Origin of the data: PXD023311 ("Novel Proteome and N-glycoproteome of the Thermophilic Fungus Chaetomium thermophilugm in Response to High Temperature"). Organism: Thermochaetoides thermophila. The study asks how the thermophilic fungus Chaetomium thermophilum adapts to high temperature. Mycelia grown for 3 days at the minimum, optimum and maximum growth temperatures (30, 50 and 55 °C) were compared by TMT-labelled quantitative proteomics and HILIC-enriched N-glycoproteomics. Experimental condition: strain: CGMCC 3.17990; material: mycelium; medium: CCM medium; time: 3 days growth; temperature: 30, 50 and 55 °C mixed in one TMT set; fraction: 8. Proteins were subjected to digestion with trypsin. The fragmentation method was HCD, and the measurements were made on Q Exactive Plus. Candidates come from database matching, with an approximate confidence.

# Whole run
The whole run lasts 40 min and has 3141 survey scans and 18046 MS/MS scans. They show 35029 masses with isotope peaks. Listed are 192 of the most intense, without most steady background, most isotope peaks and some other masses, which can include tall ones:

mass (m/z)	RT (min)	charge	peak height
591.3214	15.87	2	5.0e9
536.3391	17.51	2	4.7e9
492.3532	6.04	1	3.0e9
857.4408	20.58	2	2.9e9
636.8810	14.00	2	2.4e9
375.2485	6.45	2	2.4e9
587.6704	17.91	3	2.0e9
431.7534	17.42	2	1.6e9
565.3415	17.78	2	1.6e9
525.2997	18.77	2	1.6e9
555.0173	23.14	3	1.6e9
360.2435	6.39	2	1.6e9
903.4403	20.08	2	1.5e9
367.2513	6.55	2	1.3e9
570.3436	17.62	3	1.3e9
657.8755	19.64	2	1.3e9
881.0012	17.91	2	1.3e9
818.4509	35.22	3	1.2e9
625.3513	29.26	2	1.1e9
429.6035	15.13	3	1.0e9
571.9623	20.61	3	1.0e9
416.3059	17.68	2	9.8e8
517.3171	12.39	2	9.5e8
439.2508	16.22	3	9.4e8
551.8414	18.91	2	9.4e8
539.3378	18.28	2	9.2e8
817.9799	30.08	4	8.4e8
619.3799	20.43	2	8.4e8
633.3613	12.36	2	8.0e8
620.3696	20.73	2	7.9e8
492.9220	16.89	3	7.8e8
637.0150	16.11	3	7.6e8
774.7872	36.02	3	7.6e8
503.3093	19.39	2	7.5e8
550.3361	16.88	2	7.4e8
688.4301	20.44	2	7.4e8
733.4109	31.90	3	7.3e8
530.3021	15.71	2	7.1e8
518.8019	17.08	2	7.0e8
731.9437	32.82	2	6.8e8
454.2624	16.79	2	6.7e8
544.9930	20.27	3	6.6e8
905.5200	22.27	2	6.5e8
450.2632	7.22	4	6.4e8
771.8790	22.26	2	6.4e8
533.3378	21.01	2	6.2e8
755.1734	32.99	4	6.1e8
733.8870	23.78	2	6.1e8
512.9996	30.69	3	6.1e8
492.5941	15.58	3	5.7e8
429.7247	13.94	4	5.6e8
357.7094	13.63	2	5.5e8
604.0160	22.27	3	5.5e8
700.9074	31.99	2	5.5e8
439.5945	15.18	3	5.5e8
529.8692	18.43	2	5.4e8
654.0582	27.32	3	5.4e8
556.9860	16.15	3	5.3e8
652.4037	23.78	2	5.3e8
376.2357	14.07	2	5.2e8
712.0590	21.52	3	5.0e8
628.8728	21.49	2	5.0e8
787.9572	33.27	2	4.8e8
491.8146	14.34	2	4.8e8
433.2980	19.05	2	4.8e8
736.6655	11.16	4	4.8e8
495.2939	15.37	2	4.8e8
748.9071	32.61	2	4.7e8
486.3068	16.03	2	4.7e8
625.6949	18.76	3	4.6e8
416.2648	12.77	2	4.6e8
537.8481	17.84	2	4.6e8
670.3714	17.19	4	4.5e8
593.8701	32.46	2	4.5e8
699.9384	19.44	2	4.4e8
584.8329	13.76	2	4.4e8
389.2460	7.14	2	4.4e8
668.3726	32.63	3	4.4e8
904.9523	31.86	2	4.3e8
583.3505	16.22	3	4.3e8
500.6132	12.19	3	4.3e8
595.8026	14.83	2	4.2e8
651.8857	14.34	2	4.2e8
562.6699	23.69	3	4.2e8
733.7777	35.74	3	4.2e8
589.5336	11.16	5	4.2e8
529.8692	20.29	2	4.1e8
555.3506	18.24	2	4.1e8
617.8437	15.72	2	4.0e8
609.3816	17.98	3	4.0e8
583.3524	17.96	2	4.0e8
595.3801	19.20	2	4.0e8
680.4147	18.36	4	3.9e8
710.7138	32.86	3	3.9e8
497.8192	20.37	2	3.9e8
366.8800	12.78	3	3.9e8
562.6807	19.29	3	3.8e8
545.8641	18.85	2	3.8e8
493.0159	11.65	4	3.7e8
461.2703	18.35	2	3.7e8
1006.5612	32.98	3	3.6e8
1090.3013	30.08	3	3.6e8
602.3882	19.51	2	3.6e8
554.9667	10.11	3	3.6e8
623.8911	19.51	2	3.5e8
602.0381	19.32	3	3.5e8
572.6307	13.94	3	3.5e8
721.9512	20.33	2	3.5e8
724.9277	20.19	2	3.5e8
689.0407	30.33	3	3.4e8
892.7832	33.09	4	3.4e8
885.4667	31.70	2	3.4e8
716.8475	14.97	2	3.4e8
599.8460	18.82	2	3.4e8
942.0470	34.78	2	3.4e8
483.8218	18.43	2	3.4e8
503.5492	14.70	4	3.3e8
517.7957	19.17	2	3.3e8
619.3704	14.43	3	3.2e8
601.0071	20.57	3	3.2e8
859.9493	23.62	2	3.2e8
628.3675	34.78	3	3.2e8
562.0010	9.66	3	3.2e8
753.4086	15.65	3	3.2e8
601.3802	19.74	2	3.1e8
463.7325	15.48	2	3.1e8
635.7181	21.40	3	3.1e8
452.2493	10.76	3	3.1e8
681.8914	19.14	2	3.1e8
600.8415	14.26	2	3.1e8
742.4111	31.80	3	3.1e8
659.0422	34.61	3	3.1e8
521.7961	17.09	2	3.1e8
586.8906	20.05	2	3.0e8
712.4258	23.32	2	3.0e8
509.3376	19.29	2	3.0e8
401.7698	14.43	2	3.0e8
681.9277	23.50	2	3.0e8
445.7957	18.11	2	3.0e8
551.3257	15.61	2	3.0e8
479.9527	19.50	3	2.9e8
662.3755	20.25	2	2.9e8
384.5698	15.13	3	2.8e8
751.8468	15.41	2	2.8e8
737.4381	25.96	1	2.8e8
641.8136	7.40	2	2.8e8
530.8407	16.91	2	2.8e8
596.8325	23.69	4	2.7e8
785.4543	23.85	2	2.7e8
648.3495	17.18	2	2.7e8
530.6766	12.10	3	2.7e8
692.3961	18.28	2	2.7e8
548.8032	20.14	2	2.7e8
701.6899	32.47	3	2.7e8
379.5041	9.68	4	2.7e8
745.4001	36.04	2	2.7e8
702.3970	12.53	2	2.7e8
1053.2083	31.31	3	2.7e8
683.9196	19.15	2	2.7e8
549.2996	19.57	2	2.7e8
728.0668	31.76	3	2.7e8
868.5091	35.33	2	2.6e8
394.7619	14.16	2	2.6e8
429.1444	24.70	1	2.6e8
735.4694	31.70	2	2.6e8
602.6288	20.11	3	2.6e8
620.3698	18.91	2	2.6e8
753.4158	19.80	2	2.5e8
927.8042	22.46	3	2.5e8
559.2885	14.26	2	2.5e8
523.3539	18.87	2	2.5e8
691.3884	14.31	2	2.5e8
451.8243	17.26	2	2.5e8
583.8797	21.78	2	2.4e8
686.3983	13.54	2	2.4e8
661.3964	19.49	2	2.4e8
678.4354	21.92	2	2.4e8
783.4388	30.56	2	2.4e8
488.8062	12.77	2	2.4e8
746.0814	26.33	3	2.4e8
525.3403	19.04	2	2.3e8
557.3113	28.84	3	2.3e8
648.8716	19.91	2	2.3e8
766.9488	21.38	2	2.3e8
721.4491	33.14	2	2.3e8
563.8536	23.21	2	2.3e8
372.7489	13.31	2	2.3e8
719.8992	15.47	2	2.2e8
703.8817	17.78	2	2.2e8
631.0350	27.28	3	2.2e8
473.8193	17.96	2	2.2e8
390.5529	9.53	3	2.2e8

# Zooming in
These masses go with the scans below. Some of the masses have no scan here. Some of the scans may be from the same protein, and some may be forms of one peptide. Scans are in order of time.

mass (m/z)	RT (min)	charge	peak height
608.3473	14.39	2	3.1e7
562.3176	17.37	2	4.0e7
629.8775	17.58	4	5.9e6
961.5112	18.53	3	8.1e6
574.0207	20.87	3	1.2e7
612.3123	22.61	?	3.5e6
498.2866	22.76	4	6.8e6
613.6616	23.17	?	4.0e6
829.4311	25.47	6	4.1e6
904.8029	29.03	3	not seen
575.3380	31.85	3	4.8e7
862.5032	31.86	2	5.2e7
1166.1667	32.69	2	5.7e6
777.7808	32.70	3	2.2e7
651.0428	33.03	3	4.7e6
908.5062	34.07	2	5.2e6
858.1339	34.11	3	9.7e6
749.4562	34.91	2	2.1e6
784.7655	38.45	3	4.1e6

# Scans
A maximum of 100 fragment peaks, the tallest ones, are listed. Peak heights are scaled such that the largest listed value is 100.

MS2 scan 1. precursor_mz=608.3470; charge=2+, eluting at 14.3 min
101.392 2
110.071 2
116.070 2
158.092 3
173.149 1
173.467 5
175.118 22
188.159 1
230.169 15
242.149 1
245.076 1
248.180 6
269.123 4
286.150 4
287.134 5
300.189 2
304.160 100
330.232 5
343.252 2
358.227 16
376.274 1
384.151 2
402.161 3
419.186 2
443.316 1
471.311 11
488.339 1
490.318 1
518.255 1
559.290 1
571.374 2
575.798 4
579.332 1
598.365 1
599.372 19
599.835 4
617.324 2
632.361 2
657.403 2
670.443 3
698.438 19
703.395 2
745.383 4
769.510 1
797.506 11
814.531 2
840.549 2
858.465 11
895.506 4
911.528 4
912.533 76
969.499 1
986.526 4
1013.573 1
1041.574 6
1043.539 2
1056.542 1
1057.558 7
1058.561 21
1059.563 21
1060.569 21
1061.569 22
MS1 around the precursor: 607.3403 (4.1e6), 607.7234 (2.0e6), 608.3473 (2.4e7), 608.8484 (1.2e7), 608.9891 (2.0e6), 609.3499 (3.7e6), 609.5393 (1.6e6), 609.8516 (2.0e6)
Peptide matches:
1) [TMT6plex]-QLQVVDER, probability 0.99
Source protein: Putative 40S ribosomal protein (CTHT_0018890, G0S2Y0, Chaetomium thermophilum)
Identified fragments:
158.092 → y1-NH3
175.118 → y1
230.169 → tag ion
242.149 → LQ internal
245.076 → DE internal
286.150 → y2-H2O
287.134 → y2-NH3
304.160 → y2
330.232 → a1
358.227 → b1
402.161 → y3-NH3
419.186 → y3
443.316 → a2
471.311 → b2
518.255 → y4
571.374 → a3
599.372 → b3
599.835 → precursor-NH3++
617.324 → y5
670.443 → a4
698.438 → b4
745.383 → y6
769.510 → a5
797.506 → b5
858.465 → y7
895.506 → b6-NH3
912.533 → b6
1013.573 → a7
1041.574 → b7

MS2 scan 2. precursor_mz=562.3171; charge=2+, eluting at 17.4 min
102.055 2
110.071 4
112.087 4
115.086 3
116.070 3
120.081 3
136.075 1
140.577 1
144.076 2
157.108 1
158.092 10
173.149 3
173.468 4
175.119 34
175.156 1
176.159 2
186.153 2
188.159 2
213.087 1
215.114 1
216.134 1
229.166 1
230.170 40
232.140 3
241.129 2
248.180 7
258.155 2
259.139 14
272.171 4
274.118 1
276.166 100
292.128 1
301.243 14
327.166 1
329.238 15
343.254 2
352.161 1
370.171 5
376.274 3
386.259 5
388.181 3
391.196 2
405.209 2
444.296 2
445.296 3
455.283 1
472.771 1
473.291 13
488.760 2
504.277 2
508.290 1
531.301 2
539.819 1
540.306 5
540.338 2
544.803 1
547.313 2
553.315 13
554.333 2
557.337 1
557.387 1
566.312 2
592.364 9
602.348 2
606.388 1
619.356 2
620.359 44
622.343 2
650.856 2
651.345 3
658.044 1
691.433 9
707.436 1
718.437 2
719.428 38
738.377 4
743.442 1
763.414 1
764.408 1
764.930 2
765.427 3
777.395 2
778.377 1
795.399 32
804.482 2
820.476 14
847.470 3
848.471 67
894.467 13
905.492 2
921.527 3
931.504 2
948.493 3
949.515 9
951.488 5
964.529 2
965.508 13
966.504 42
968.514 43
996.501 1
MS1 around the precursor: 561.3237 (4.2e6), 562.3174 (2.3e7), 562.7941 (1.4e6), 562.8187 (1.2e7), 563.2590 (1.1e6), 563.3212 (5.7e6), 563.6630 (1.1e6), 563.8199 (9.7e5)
Peptide matches:
1) [TMT6plex]-VGSFVETR, probability 0.99
Source protein: Putative 40S ribosomal protein (CTHT_0018890, G0S2Y0, Chaetomium thermophilum)
Identified fragments:
102.055 → imm. E
112.087 → imm. R-NH3
120.081 → imm. F
157.108 → y1-H2O
158.092 → y1-NH3
175.119 → y1
230.170 → tag ion
258.155 → y2-H2O
259.139 → y2-NH3
274.118 → GSF-H2O internal
276.166 → y2
292.128 → GSF internal
301.243 → a1
329.238 → b1
386.259 → b2
388.181 → y3-NH3
391.196 → GSFV internal
405.209 → y3
445.296 → a3
455.283 → b3-H2O
473.291 → b3
504.277 → y4
553.315 → precursor-H2O++
592.364 → a4
602.348 → b4-H2O
620.359 → b4
651.345 → y5
691.433 → a5
719.428 → b5
738.377 → y6
777.395 → y7-H2O
778.377 → y7-NH3
795.399 → y7
820.476 → a6
848.471 → b6
921.527 → a7
931.504 → b7-H2O
949.515 → b7

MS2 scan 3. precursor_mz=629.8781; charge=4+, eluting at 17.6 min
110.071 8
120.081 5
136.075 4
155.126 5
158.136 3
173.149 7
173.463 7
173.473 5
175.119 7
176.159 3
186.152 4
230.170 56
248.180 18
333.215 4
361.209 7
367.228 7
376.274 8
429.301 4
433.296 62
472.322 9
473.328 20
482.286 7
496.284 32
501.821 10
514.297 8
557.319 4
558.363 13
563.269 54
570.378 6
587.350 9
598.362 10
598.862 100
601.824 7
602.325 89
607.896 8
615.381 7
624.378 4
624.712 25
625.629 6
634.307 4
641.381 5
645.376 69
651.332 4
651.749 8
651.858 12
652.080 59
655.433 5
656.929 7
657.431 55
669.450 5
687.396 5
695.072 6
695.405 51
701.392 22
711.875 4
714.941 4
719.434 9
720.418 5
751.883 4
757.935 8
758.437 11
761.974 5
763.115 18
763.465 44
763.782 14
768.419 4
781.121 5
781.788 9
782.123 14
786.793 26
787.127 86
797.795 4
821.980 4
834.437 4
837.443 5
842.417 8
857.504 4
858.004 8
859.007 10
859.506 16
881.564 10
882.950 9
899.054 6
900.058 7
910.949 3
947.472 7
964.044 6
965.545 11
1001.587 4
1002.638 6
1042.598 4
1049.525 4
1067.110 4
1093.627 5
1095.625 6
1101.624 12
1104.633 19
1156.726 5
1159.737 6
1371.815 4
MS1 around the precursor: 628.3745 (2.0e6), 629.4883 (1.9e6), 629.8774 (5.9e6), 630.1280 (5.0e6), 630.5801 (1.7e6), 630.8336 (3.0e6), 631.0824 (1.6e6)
Peptide matches:
1) [TMT6plex]-MSDAK[TMT6plex]PDVVIK[TMT6plex]PDGK[TMT6plex], probability 0.99
Source protein: Uncharacterized protein (CTHT_0054380, G0SBQ2, Chaetomium thermophilum)
Identified fragments:
230.170 → tag ion
333.215 → a1
361.209 → b1
376.274 → y1
429.301 → AK[TMT6plex] internal
433.296 → y2
496.284 → b5++
501.821 → y5++
558.363 → y6++
563.269 → b3
602.325 → b7++
607.896 → y7++
624.712 → b11+++
634.307 → b4
641.381 → DAK[TMT6plex]P internal
645.376 → y4
651.858 → b8++
652.080 → y12+++
657.431 → y8++
695.405 → b13+++
701.392 → b9++
714.941 → y9++
719.434 → y14+++
757.935 → b10++
758.437 → b10++ isotope
763.465 → y10++
881.564 → PDVVIK[TMT6plex] internal
1002.638 → y5
1042.598 → b13++

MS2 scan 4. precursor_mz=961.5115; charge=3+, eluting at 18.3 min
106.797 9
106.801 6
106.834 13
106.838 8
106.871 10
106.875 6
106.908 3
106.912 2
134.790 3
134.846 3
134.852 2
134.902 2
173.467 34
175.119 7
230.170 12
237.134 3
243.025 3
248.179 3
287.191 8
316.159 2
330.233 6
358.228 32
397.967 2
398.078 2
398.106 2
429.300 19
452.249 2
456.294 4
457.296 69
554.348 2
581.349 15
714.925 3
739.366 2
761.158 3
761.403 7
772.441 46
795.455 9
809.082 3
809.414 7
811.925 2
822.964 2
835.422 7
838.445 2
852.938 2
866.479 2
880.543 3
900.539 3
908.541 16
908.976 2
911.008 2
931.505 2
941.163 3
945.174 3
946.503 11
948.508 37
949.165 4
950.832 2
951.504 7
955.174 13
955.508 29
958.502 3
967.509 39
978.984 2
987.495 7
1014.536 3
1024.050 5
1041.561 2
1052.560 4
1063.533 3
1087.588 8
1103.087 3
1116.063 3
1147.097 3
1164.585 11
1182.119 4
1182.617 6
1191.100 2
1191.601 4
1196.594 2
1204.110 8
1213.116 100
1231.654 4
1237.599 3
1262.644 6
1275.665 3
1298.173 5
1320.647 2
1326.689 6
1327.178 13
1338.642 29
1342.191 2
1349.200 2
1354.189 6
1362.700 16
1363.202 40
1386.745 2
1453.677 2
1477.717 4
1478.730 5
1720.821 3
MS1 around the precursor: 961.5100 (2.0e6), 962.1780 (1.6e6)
Peptide matches:
1) [TMT6plex]-GAVPPSGIPRPVADTSSDIGTSAVSASR as its M+1 isotope, probability 0.99
Source protein: Putative 40S ribosomal protein (CTHT_0018890, G0S2Y0, Chaetomium thermophilum)
Identified fragments:
175.119 → y1
230.170 → tag ion
287.191 → b1
316.159 → y3-NH3
330.233 → a2
358.228 → b2
429.300 → a3
452.249 → PPSGI internal
457.296 → b3
554.348 → b4
581.349 → b10++
714.925 → b13++
772.441 → b14++
795.455 → b7
809.082 → y25+++
809.414 → y25+++ isotope
822.964 → b15++
835.422 → y9
866.479 → b16++
880.543 → a8
908.541 → b8
948.508 → y10
955.174 → precursor-H2O+++
955.508 → precursor-NH3+++
958.502 → b18-H2O++
967.509 → b18++
978.984 → y20-NH3++
987.495 → y20++
1024.050 → b19++
1052.560 → b20++
1063.533 → y11
1103.087 → b21++
1116.063 → y23++
1164.585 → y24++
1182.119 → b23++
1182.617 → b23++ isotope
1204.110 → y25-H2O++
1213.116 → y25++
1231.654 → b24++
1237.599 → y13
1262.644 → y26++
1298.173 → y27++
1338.642 → y14
1453.677 → y15
1720.821 → y18

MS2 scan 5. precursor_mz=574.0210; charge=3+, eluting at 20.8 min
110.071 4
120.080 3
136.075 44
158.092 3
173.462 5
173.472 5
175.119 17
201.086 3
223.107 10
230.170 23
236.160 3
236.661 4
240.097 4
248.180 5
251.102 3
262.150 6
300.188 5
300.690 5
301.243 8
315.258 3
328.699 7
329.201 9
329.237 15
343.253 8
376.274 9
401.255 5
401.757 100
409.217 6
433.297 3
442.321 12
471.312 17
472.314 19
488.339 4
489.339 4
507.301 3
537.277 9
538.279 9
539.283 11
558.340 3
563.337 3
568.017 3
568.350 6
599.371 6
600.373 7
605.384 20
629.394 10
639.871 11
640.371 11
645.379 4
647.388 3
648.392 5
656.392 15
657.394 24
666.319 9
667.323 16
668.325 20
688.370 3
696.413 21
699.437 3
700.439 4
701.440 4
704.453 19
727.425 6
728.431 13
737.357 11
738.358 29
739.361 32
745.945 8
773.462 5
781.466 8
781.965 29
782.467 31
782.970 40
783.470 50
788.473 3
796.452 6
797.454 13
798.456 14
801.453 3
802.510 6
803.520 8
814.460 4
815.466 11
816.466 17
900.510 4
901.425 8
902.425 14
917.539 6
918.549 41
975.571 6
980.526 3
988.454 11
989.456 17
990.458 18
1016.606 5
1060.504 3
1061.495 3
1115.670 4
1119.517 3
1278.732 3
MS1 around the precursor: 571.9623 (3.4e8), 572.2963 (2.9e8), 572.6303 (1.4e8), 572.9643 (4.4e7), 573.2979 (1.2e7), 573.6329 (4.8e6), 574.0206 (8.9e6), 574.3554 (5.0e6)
Peptide matches:
1) [TMT6plex]-VIYVVDGVNK[TMT6plex]R, probability 0.99
Source protein: Translation initiation factor eIF-2B alpha subunit-like protein (CTHT_0030610, G0S441, Chaetomium thermophilum)
Identified fragments:
136.075 → imm. Y
158.092 → y1-NH3
175.119 → y1
230.170 → tag ion
301.243 → a1
329.237 → b1
401.757 → y5++
442.321 → b2
558.340 → y8++
568.017 → precursor-H2O+++
568.350 → precursor-NH3+++
605.384 → b3
629.394 → y3-NH3
639.871 → y9++
640.371 → y9++ isotope
696.413 → y10++
704.453 → b4
802.510 → y5
803.520 → b5
900.510 → y6-NH3
917.539 → y6
918.549 → b6
975.571 → b7
1016.606 → y7
1115.670 → y8
1278.732 → y9

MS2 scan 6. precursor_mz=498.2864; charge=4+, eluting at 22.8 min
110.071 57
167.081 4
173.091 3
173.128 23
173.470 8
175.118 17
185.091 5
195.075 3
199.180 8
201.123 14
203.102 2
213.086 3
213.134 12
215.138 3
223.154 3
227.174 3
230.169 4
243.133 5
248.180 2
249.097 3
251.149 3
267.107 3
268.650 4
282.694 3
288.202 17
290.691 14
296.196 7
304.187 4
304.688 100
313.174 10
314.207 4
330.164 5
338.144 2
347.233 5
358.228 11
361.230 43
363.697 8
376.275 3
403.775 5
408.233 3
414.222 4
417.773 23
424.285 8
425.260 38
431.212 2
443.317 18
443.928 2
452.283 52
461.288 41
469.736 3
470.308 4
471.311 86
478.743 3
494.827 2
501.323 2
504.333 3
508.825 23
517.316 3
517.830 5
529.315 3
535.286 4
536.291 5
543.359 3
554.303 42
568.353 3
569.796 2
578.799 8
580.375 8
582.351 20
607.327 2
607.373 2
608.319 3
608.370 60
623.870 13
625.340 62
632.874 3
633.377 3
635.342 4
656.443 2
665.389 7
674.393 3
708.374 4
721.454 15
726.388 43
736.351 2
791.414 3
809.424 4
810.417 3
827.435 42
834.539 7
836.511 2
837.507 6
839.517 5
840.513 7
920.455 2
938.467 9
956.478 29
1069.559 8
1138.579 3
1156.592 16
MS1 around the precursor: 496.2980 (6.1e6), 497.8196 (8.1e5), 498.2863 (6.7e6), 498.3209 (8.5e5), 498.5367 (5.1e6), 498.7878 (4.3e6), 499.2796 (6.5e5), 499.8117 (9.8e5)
Peptide matches:
1) [TMT6plex]-AGIHIISLETTAEHLR, probability 0.99
Source protein: Putative 40S ribosomal protein (CTHT_0018890, G0S2Y0, Chaetomium thermophilum)
Identified fragments:
110.071 → imm. H
173.091 → TA internal
173.128 → IS-CO internal
175.118 → y1
185.091 → TT-H2O internal
199.180 → II-CO internal
201.123 → IS internal
203.102 → TT internal
213.134 → y3++
215.138 → LE-CO internal
223.154 → IH-CO internal
227.174 → II internal
230.169 → tag ion
243.133 → LE internal
249.097 → EH-H2O internal
251.149 → IH internal
267.107 → EH internal
268.650 → y4-H2O++
288.202 → y2
296.196 → IIS-H2O internal
304.688 → b4++
313.174 → y5++
314.207 → IIS internal
330.164 → SLE internal
338.144 → AEH internal
358.228 → b2
361.230 → b5++
363.697 → y6++
408.233 → y3-NH3
414.222 → y7++
417.773 → b6++
425.260 → y3
431.212 → SLET internal
443.317 → a3
452.283 → b7-H2O++
461.288 → b7++
469.736 → y8-H2O++
471.311 → b3
478.743 → y8++
508.825 → b8-H2O++
517.830 → b8++
535.286 → y9++
536.291 → y4-H2O
554.303 → y4
569.796 → y10-H2O++
578.799 → y10++
580.375 → a4
582.351 → b9++
607.327 → y5-H2O
608.319 → y5-NH3
608.370 → b4
623.870 → b10-H2O++
625.340 → y5
632.874 → b10++
633.377 → b10++ isotope
635.342 → y11++
674.393 → b11-H2O++
708.374 → y6-H2O
721.454 → b5
726.388 → y6
809.424 → y7-H2O
827.435 → y7
834.539 → b6
938.467 → y8-H2O
956.478 → y8
1069.559 → y9
1138.579 → y10-H2O
1156.592 → y10

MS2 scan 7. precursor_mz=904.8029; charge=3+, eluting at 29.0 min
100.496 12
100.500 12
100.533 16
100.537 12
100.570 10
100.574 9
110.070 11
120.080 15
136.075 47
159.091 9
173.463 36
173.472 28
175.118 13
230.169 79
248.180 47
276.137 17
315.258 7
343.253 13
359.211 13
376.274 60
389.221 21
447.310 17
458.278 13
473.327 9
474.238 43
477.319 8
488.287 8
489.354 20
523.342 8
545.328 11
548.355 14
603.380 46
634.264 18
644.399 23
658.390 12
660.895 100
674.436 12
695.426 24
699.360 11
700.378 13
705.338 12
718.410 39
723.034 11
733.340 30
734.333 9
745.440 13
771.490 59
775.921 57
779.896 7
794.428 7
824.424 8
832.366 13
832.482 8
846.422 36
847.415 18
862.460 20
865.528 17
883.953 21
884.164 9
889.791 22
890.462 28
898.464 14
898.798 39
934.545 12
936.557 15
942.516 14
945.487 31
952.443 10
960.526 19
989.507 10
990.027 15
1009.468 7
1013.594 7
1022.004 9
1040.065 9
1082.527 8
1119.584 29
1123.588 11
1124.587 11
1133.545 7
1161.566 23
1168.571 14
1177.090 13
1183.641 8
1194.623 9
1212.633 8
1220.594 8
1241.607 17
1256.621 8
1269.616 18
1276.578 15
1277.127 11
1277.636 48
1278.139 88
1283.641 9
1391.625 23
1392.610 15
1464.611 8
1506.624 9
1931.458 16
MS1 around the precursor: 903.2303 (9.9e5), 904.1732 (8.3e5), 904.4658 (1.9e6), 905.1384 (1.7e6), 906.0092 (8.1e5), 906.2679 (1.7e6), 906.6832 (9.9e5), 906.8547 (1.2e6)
Peptide matches:
1) [TMT6plex]-EDC[Carbamidomethyl]VLVTDDDDRIAGIFTAK[TMT6plex] as its M+1 isotope, probability 0.99
Source protein: Putative 40S ribosomal protein (CTHT_0018890, G0S2Y0, Chaetomium thermophilum)
Identified fragments:
120.080 → imm. F
230.169 → tag ion
359.211 → b1
376.274 → y1
447.310 → y2
474.238 → b2
548.355 → y3
603.380 → y9++
634.264 → b3
660.895 → y10++
695.426 → y4
705.338 → a4
718.410 → y11++
733.340 → b4
775.921 → y12++
824.424 → y13-H2O++
846.422 → b5
865.528 → y6
883.953 → y14++
898.464 → precursor-H2O+++
898.798 → precursor-NH3+++
936.557 → y7
945.487 → b6
952.443 → b15++
990.027 → y16++
1082.527 → b17++
1119.584 → y18++
1161.566 → b8
1168.571 → b19++
1177.090 → y19++
1276.578 → b9
1391.625 → b10
1506.624 → b11

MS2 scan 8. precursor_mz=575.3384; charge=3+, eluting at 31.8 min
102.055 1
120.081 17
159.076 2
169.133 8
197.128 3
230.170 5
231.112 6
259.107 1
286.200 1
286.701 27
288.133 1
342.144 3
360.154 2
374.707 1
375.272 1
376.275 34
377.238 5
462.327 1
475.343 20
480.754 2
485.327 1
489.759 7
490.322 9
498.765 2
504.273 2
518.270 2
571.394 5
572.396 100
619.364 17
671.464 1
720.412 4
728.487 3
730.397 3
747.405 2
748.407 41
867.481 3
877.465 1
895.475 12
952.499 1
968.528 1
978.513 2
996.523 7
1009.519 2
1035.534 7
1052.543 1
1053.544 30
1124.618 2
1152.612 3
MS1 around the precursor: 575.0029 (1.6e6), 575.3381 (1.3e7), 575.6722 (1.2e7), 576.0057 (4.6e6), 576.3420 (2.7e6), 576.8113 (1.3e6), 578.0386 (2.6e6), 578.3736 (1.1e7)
Peptide matches:
1) [TMT6plex]-FIEEFTGVPVK[TMT6plex], probability 0.99
Source protein: Adenylosuccinate synthetase (CTHT_0026290, G0S6I0, Chaetomium thermophilum)
Identified fragments:
102.055 → imm. E
120.081 → imm. F
159.076 → TG internal
169.133 → VP-CO internal
197.128 → VP internal
230.170 → tag ion
286.701 → y3++
376.275 → y1
377.238 → b1
462.327 → a2
475.343 → y2
490.322 → b2
572.396 → y3
619.364 → b3
671.464 → y4
720.412 → a4
728.487 → y5
730.397 → b4-H2O
748.407 → b4
867.481 → a5
877.465 → b5-H2O
895.475 → b5
968.528 → a6
978.513 → b6-H2O
996.523 → b6
1035.534 → b7-H2O
1053.544 → b7
1124.618 → a8
1152.612 → b8

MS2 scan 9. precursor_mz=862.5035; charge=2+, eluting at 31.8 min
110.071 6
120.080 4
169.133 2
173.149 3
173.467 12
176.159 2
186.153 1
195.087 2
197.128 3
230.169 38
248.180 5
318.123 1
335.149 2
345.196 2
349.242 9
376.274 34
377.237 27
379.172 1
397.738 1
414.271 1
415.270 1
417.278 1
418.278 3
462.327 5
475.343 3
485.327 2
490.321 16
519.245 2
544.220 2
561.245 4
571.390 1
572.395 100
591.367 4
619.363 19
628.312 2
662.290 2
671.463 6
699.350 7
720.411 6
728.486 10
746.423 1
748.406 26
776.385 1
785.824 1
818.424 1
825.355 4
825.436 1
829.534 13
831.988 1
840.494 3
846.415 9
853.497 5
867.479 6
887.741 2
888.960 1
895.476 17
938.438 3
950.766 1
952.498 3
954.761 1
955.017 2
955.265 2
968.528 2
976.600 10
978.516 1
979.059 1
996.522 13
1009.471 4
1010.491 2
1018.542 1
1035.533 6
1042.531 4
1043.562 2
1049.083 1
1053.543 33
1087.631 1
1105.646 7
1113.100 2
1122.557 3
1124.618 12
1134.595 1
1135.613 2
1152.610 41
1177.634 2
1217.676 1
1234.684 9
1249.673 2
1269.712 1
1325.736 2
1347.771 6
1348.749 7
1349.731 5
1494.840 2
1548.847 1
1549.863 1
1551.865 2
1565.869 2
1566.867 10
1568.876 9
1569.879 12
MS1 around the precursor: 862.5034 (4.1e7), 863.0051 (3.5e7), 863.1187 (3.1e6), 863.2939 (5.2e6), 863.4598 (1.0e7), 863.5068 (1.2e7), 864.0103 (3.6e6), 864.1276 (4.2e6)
Same neutral mass as scan 8, at another charge and at about the same time. The peaks in common include that scan's b6, b7, b8, y1, y2, y3, y4 and y5.
Peptide matches:
1) [TMT6plex]-FIEEFTGVPVK[TMT6plex], probability 0.99
Source protein: Adenylosuccinate synthetase (CTHT_0026290, G0S6I0, Chaetomium thermophilum)
Identified fragments:
120.080 → imm. F
169.133 → VP-CO internal
197.128 → VP internal
230.169 → tag ion
349.242 → a1
376.274 → y1
377.237 → b1
415.270 → y6++
462.327 → a2
475.343 → y2
490.321 → b2
519.245 → IEEF internal
572.395 → y3
591.367 → a3
619.363 → b3
671.463 → y4
720.411 → a4
728.486 → y5
748.406 → b4
829.534 → y6
853.497 → precursor-H2O++
867.479 → a5
895.476 → b5
968.528 → a6
976.600 → y7
978.516 → b6-H2O
996.522 → b6
1035.533 → b7-H2O
1053.543 → b7
1087.631 → y8-H2O
1105.646 → y8
1124.618 → a8
1134.595 → b8-H2O
1152.610 → b8
1234.684 → y9
1249.673 → b9
1347.771 → y10

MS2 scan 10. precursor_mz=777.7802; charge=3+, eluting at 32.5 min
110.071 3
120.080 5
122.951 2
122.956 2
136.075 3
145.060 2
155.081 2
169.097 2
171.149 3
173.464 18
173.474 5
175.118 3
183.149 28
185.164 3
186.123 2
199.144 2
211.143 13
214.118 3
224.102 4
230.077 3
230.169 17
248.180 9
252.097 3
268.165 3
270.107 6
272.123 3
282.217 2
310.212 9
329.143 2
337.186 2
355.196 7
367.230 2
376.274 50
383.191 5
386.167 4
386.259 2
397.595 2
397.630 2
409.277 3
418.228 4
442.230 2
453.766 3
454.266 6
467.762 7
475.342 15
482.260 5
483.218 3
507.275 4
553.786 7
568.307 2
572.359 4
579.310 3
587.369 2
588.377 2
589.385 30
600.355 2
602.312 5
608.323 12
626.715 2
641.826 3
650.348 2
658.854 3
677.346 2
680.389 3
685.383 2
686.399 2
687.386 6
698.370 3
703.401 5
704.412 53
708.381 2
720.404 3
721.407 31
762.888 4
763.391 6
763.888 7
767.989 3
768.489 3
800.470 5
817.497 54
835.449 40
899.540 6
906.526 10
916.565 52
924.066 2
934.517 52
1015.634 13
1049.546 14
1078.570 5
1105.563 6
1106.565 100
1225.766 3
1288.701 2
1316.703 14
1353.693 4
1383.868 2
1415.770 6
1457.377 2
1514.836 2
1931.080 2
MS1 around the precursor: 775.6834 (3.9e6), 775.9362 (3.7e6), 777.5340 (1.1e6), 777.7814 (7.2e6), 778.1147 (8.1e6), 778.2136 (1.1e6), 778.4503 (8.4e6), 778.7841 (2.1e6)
Peptide matches:
1) [TMT6plex]-YNTIGGVN[Deamidated]GPLVVLDNVK[TMT6plex], probability 0.99
Source protein: Vacuolar proton pump subunit B (CTHT_0005300, G0RY39, Chaetomium thermophilum)
Identified fragments:
136.075 → imm. Y
155.081 → GP internal
171.149 → VV-CO internal
183.149 → PL-CO internal
186.123 → NV-CO internal
199.144 → VV internal
211.143 → PL internal
214.118 → NV internal
230.077 → DN internal
230.169 → tag ion
268.165 → GPL internal
270.107 → N[Deamidated]GP internal
272.123 → GVN[Deamidated] internal
310.212 → PLV internal
329.143 → DNV internal
367.230 → GPLV internal
376.274 → y1
383.191 → N[Deamidated]GPL internal
409.277 → PLVV internal
442.230 → VLDN internal
475.342 → y2
507.275 → b2
572.359 → y3-NH3
589.385 → y3
608.323 → b3
686.399 → y4-H2O
687.386 → y4-NH3
703.401 → b4-H2O
704.412 → y4
721.407 → b4
800.470 → y5-NH3
817.497 → y5
835.449 → b6
899.540 → y6-NH3
906.526 → a7
916.565 → y6
934.517 → b7
1015.634 → y7
1049.546 → b8
1078.570 → a9
1106.565 → b9
1225.766 → y9
1288.701 → a11
1316.703 → b11
1415.770 → b12
1514.836 → b13

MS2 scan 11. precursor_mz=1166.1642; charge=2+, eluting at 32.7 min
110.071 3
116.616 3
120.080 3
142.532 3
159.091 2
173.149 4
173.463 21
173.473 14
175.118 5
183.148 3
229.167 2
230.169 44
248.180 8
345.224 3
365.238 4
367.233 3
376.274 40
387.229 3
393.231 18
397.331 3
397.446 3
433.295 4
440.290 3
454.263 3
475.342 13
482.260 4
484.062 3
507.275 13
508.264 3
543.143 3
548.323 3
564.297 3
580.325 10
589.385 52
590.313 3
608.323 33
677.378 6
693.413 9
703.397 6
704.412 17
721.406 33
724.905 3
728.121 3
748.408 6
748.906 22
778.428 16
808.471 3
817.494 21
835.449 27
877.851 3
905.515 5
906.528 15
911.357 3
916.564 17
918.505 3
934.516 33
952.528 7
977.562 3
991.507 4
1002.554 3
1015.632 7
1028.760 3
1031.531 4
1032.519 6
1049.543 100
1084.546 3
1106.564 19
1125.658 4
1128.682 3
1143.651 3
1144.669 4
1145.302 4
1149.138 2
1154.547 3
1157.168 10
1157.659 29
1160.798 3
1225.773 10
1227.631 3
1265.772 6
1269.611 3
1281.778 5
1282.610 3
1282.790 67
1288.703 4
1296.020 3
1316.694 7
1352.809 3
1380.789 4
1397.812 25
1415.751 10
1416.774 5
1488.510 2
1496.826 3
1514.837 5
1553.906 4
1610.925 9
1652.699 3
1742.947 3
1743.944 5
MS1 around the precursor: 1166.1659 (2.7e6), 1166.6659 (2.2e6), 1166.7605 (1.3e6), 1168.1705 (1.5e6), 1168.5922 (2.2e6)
Same neutral mass as scan 10, at another charge and at about the same time. Recurring here: scan 10's y1, y2, y3, y4, y5, y6, y7 and y9.
Peptide matches:
1) [TMT6plex]-YNTIGGVN[Deamidated]GPLVVLDNVK[TMT6plex], probability 0.99
Source protein: Vacuolar proton pump subunit B (CTHT_0005300, G0RY39, Chaetomium thermophilum)
Identified fragments:
230.169 → tag ion
365.238 → a1
367.233 → GPLV internal
376.274 → y1
393.231 → b1
475.342 → y2
507.275 → b2
580.325 → a3
589.385 → y3
590.313 → b3-H2O
608.323 → b3
693.413 → a4
703.397 → b4-H2O
704.412 → y4
721.406 → b4
778.428 → b5
817.494 → y5
835.449 → b6
906.528 → a7
916.564 → y6
934.516 → b7
1015.632 → y7
1031.531 → b8-H2O
1032.519 → b8-NH3
1049.543 → b8
1106.564 → b9
1157.168 → precursor-H2O++
1157.659 → precursor-NH3++
1225.773 → y9
1265.772 → y10-NH3
1282.790 → y10
1288.703 → a11
1316.694 → b11
1380.789 → y11-NH3
1397.812 → y11
1496.826 → b13-H2O
1514.837 → b13
1553.906 → y13
1610.925 → y14
1742.947 → b15
1743.944 → b15 isotope

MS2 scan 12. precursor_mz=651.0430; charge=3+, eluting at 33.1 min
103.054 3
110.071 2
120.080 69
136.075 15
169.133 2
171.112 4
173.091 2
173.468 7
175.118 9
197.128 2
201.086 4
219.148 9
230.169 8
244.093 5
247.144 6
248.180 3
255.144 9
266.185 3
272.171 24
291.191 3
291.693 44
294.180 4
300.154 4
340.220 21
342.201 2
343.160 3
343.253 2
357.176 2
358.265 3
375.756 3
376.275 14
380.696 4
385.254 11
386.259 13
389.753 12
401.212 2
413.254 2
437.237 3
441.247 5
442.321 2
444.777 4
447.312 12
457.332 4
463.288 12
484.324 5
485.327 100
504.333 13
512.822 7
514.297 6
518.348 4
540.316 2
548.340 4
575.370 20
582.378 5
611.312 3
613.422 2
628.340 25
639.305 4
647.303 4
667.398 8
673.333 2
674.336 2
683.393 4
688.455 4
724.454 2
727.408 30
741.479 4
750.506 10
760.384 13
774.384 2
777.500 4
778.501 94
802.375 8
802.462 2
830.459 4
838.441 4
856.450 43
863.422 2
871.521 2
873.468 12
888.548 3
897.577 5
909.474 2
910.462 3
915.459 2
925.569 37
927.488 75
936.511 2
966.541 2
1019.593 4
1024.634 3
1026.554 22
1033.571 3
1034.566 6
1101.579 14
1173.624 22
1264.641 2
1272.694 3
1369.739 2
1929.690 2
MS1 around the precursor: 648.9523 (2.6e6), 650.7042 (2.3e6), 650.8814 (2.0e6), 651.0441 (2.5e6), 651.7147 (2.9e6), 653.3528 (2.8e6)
Peptide matches:
1) [TMT6plex]-GVVPPVFVAEVNELPR, probability 0.99
Source protein: Diphthine--ammonia ligase (CTHT_0009350, G0S0A7, Chaetomium thermophilum)
Identified fragments:
120.080 → imm. F
169.133 → VP-CO internal
171.112 → VA internal
173.091 → AE-CO internal
175.118 → y1
197.128 → VP internal
201.086 → AE internal
219.148 → VF-CO internal
230.169 → tag ion
244.093 → NE internal
247.144 → VF internal
255.144 → y2-NH3
272.171 → y2
294.180 → VPP internal
300.154 → VAE internal
343.160 → EVN internal
357.176 → NEL internal
358.265 → a2
385.254 → y3
386.259 → b2
441.247 → PPVF internal
457.332 → a3
485.327 → b3
514.297 → y4
540.316 → PPVFV internal
582.378 → b4
611.312 → y5-NH3
628.340 → y5
727.408 → y6
750.506 → a6
778.501 → b6
838.441 → y7-H2O
856.450 → y7
897.577 → a7
909.474 → y8-H2O
910.462 → y8-NH3
925.569 → b7
927.488 → y8
1024.634 → b8
1026.554 → y9
1173.624 → y10
1272.694 → y11
1369.739 → y12
Probable second peptide in the scan: [TMT6plex]-EC[Carbamidomethyl]QLLIDYLGAAK[TMT6plex], charge 3, m/z 651.37; its peaks: y1 376.275, y2 447.312, y3 518.348, y4 575.370, b3 647.303, y5 688.455, b4 760.384, b5 873.468, y7 966.541, b7 1101.579, b8 1264.641

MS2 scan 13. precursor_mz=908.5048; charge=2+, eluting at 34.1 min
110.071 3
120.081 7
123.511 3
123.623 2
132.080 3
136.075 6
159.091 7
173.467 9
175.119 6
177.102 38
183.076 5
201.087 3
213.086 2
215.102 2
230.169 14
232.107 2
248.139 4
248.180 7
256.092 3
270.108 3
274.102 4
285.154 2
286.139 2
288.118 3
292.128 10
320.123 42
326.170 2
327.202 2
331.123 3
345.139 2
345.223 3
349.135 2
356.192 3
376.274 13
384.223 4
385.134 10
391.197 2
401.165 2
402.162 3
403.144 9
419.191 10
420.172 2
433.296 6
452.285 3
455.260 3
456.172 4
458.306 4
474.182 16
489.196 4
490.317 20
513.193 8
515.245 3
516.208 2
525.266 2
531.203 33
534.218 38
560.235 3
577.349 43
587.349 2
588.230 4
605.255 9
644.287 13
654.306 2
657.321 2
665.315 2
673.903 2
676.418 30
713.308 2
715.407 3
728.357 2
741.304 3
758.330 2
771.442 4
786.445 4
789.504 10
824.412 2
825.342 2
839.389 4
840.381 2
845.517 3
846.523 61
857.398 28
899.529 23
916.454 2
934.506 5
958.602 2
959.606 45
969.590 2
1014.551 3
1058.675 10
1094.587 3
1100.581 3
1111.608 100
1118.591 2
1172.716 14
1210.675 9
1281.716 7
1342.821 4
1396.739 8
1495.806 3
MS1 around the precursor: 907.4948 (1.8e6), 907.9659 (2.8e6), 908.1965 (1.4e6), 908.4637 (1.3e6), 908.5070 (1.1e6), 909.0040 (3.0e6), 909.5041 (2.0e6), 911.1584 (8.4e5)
Peptide matches:
1) [Acetyl]-SASDAGLNVIGLVSGGK[TMT6plex], probability 0.99
Source protein: Diphthine--ammonia ligase (CTHT_0009350, G0S0A7, Chaetomium thermophilum)
Identified fragments:
183.076 → b2-H2O
201.087 → b2
230.169 → tag ion
256.092 → ASD-H2O internal
270.108 → b3-H2O
274.102 → ASD internal
285.154 → GLN internal
288.118 → b3
327.202 → LNV internal
331.123 → SDAG internal
345.139 → ASDA internal
356.192 → AGLN internal
376.274 → y1
384.223 → GLNV internal
385.134 → b4-H2O
403.144 → b4
433.296 → y2
456.172 → b5-H2O
474.182 → b5
490.317 → y3
513.193 → b6-H2O
531.203 → b6
577.349 → y4
644.287 → b7
676.418 → y5
741.304 → b8-NH3
758.330 → b8
789.504 → y6
839.389 → b9-H2O
846.523 → y7
857.398 → b9
959.606 → y8
1058.675 → y9
1172.716 → y10
1342.821 → y12

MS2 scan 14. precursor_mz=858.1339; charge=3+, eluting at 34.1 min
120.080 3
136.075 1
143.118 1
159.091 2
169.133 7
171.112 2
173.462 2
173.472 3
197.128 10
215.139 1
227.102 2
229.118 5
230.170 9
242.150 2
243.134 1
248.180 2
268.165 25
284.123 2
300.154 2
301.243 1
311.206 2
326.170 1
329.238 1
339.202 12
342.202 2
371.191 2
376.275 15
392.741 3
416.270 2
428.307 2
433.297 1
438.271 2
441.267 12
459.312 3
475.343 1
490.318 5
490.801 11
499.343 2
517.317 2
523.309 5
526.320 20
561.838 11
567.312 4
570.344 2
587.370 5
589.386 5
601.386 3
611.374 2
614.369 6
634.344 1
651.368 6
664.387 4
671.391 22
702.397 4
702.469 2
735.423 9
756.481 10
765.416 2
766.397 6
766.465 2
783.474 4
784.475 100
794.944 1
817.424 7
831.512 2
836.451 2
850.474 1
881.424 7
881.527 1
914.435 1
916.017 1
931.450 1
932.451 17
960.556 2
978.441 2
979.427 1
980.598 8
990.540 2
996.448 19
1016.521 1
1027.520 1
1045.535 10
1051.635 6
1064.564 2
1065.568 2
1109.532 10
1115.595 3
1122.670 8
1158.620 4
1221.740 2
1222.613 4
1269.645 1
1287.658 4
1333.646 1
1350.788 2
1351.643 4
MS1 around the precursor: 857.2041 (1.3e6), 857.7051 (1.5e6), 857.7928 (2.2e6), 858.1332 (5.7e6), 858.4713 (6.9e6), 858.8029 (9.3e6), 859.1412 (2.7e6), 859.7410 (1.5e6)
Peptide matches:
1) [TMT6plex]-VVADGIPVAAVELLDDDQM[Oxidation]K[TMT6plex], probability 0.99
Source protein: D-lactate dehydrogenase (cytochrome) (CTHT_0073400, G0SHU4, Chaetomium thermophilum)
Identified fragments:
143.118 → VA-CO internal
169.133 → PV-CO internal
171.112 → VA internal
197.128 → PV internal
215.139 → EL-CO internal
229.118 → VE internal
230.170 → tag ion
242.150 → VAA internal
243.134 → EL internal
268.165 → GIP internal
300.154 → AVE internal
301.243 → a1
329.238 → b1
339.202 → PVAA internal
342.202 → VEL internal
371.191 → AAVE internal
376.275 → y1
428.307 → b2
438.271 → PVAAV internal
459.312 → y2-CH4SO
499.343 → b3
523.309 → y2
567.312 → PVAAVE internal
587.370 → y3-CH4SO
614.369 → b4
634.344 → y3-NH3
651.368 → y3
671.391 → b5
702.397 → y4-CH4SO
756.481 → a6
766.397 → y4
766.465 → b6-H2O
784.475 → b6
817.424 → y5-CH4SO
881.424 → y5
881.527 → b7
932.451 → y6-CH4SO
978.441 → y6-H2O
979.427 → y6-NH3
980.598 → b8
996.448 → y6
1045.535 → y7-CH4SO
1051.635 → b9
1109.532 → y7
1122.670 → b10
1158.620 → y8-CH4SO
1221.740 → b11
1222.613 → y8
1287.658 → y9-CH4SO
1333.646 → y9-H2O
1350.788 → b12

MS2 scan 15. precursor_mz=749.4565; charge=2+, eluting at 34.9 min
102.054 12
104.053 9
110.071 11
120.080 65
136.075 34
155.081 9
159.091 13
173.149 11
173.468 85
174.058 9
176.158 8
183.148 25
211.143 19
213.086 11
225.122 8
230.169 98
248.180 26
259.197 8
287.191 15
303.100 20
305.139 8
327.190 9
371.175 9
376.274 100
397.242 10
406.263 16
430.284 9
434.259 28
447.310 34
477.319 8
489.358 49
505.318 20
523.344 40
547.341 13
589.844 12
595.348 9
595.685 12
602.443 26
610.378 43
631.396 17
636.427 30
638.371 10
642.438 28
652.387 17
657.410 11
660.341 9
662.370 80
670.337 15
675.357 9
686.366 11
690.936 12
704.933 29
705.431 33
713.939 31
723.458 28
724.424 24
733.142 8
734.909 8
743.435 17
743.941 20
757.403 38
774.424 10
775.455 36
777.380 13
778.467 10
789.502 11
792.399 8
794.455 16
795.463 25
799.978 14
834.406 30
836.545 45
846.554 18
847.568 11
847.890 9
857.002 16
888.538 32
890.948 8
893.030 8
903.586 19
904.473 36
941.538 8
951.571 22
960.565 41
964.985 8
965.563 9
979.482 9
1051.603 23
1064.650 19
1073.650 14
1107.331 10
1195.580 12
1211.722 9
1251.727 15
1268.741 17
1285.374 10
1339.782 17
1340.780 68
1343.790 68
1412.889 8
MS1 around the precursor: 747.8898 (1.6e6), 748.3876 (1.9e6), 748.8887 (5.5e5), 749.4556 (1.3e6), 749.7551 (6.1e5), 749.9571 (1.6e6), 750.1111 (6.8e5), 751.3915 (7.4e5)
Peptide matches:
1) [TMT6plex]-GFLDLLYK[TMT6plex]A, probability 0.99
Source protein: sphinganine-1-phosphate aldolase (CTHT_0007890, G0RZW7, Chaetomium thermophilum)
Identified fragments:
120.080 → imm. F
136.075 → imm. Y
230.169 → tag ion
259.197 → a1
287.191 → b1
406.263 → a2
430.284 → y2-NH3
434.259 → b2
447.310 → y2
547.341 → b3
610.378 → y3
662.370 → b4
704.933 → b8++
705.431 → b8++ isotope
723.458 → y4
775.455 → b5
836.545 → y5
888.538 → b6
951.571 → y6
1051.603 → b7
1064.650 → y7
1211.722 → y8
Probable second peptide in the scan: [TMT6plex]-VTLVFGNISEEDILLK[TMT6plex], charge 3, m/z 750.11; its peaks: y1 376.274, y2 489.358, y3 602.443, b4 642.438, b5 789.502, b7 960.565, b8 1073.650

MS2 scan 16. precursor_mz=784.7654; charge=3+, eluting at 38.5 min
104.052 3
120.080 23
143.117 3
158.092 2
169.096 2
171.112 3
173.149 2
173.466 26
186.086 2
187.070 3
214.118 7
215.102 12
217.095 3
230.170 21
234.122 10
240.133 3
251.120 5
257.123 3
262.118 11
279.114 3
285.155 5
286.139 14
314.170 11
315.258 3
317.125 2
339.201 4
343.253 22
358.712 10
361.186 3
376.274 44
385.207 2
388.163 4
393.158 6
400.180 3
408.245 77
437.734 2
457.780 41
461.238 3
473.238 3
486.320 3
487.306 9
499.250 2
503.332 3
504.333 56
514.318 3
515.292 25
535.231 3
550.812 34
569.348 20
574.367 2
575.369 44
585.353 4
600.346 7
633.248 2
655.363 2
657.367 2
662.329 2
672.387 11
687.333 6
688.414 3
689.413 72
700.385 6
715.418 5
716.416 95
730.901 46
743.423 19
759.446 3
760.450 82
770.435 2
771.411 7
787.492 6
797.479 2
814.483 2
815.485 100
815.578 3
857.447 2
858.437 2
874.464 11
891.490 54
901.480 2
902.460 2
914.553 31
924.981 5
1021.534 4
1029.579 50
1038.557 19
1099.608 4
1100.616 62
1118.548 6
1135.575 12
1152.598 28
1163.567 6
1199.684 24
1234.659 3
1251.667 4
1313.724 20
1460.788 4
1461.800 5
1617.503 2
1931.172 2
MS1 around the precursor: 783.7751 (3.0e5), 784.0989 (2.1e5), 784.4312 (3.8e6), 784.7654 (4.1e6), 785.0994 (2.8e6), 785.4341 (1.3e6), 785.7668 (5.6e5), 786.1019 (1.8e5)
Peptide matches:
1) [TMT6plex]-LPEFVVDAVNFMANAQK[TMT6plex] as its M+1 isotope, probability 0.99
Source protein: Adenylosuccinate synthetase (CTHT_0026290, G0S6I0, Chaetomium thermophilum)
Identified fragments:
104.052 → imm. M
120.080 → imm. F
143.117 → AV-CO internal
158.092 → AN-CO internal
171.112 → AV internal
186.086 → AN internal
187.070 → DA internal
214.118 → VN internal
215.102 → VD internal
230.170 → tag ion
234.122 → NF-CO internal
251.120 → FM-CO internal
257.123 → ANA internal
262.118 → NF internal
279.114 → FM internal
285.155 → AVN internal
286.139 → VDA internal
314.170 → VVD internal
315.258 → a1
317.125 → MAN internal
343.253 → b1
361.186 → VNF internal
376.274 → y1
385.207 → VVDA internal
388.163 → MANA internal
393.158 → NFM internal
400.180 → DAVN internal
437.734 → y6-NH3++
461.238 → FVVD internal
473.238 → PEFV internal
486.320 → y2-H2O
487.306 → y2-NH3
504.333 → y2
569.348 → b3
575.369 → y3
672.387 → y4-NH3
687.333 → PEFVVD internal
689.413 → y4
716.416 → b4
743.423 → y5-NH3
760.450 → y5
787.492 → a5
797.479 → b5-H2O
815.485 → b5
874.464 → y6-NH3
891.490 → y6
914.553 → b6
1021.534 → y7-NH3
1029.579 → b7
1038.557 → y7
1100.616 → b8
1135.575 → y8-NH3
1152.598 → y8
1199.684 → b9
1251.667 → y9
1313.724 → b10
1460.788 → b11
1461.800 → b11 isotope

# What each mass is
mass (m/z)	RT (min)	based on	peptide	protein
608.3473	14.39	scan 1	[TMT6plex]-QLQVVDER	Putative 40S ribosomal protein (G0S2Y0)
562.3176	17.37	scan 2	[TMT6plex]-VGSFVETR	Putative 40S ribosomal protein (G0S2Y0)
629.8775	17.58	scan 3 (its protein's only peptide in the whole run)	[TMT6plex]-MSDAK[TMT6plex]PDVVIK[TMT6plex]PDGK[TMT6plex]	Uncharacterized protein (G0SBQ2) (rests on one peptide)
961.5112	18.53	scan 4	[TMT6plex]-GAVPPSGIPRPVADTSSDIGTSAVSASR as its M+1 isotope	Putative 40S ribosomal protein (G0S2Y0)
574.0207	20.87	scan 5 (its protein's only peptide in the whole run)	[TMT6plex]-VIYVVDGVNK[TMT6plex]R	Translation initiation factor eIF-2B alpha subunit-like protein (G0S441) (rests on one peptide)
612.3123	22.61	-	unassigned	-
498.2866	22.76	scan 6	[TMT6plex]-AGIHIISLETTAEHLR	Putative 40S ribosomal protein (G0S2Y0)
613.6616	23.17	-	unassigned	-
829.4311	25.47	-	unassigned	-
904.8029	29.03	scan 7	[TMT6plex]-EDC[Carbamidomethyl]VLVTDDDDRIAGIFTAK[TMT6plex] as its M+1 isotope	Putative 40S ribosomal protein (G0S2Y0)
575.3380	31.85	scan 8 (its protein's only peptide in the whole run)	[TMT6plex]-FIEEFTGVPVK[TMT6plex]	Adenylosuccinate synthetase (G0S6I0) (rests on one peptide)
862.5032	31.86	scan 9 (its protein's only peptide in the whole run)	[TMT6plex]-FIEEFTGVPVK[TMT6plex]	Adenylosuccinate synthetase (G0S6I0) (rests on one peptide)
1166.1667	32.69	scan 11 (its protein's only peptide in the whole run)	[TMT6plex]-YNTIGGVN[Deamidated]GPLVVLDNVK[TMT6plex]	Vacuolar proton pump subunit B (G0RY39) (rests on one peptide)
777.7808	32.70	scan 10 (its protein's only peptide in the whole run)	[TMT6plex]-YNTIGGVN[Deamidated]GPLVVLDNVK[TMT6plex]	Vacuolar proton pump subunit B (G0RY39) (rests on one peptide)
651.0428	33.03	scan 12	[TMT6plex]-GVVPPVFVAEVNELPR	Diphthine--ammonia ligase (G0S0A7)
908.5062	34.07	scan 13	[Acetyl]-SASDAGLNVIGLVSGGK[TMT6plex]	Diphthine--ammonia ligase (G0S0A7)
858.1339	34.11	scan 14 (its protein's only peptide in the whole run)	[TMT6plex]-VVADGIPVAAVELLDDDQM[Oxidation]K[TMT6plex]	D-lactate dehydrogenase (cytochrome) (G0SHU4) (rests on one peptide)
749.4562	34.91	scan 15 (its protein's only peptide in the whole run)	[TMT6plex]-GFLDLLYK[TMT6plex]A	sphinganine-1-phosphate aldolase (G0RZW7) (rests on one peptide)
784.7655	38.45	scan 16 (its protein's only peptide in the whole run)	[TMT6plex]-LPEFVVDAVNFMANAQK[TMT6plex] as its M+1 isotope	Adenylosuccinate synthetase (G0S6I0) (rests on one peptide)

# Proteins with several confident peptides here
- Scans 1, 2, 4, 6 and 7: 5 peptides of Putative 40S ribosomal protein (CTHT_0018890, G0S2Y0, Chaetomium thermophilum). These scans cover residues 17-44, 112-131, 808-815, 861-876 and 937-944 of its 1118 residues.
- Scans 8, 9 and 16: 2 peptides of Adenylosuccinate synthetase (CTHT_0026290, G0S6I0, Chaetomium thermophilum). These scans cover residues 194-210 and 399-409 of its 423 residues.
- Scans 12 and 13: 2 peptides of Diphthine--ammonia ligase (CTHT_0009350, G0S0A7, Chaetomium thermophilum). These scans cover residues 2-18 and 740-755 of its 832 residues.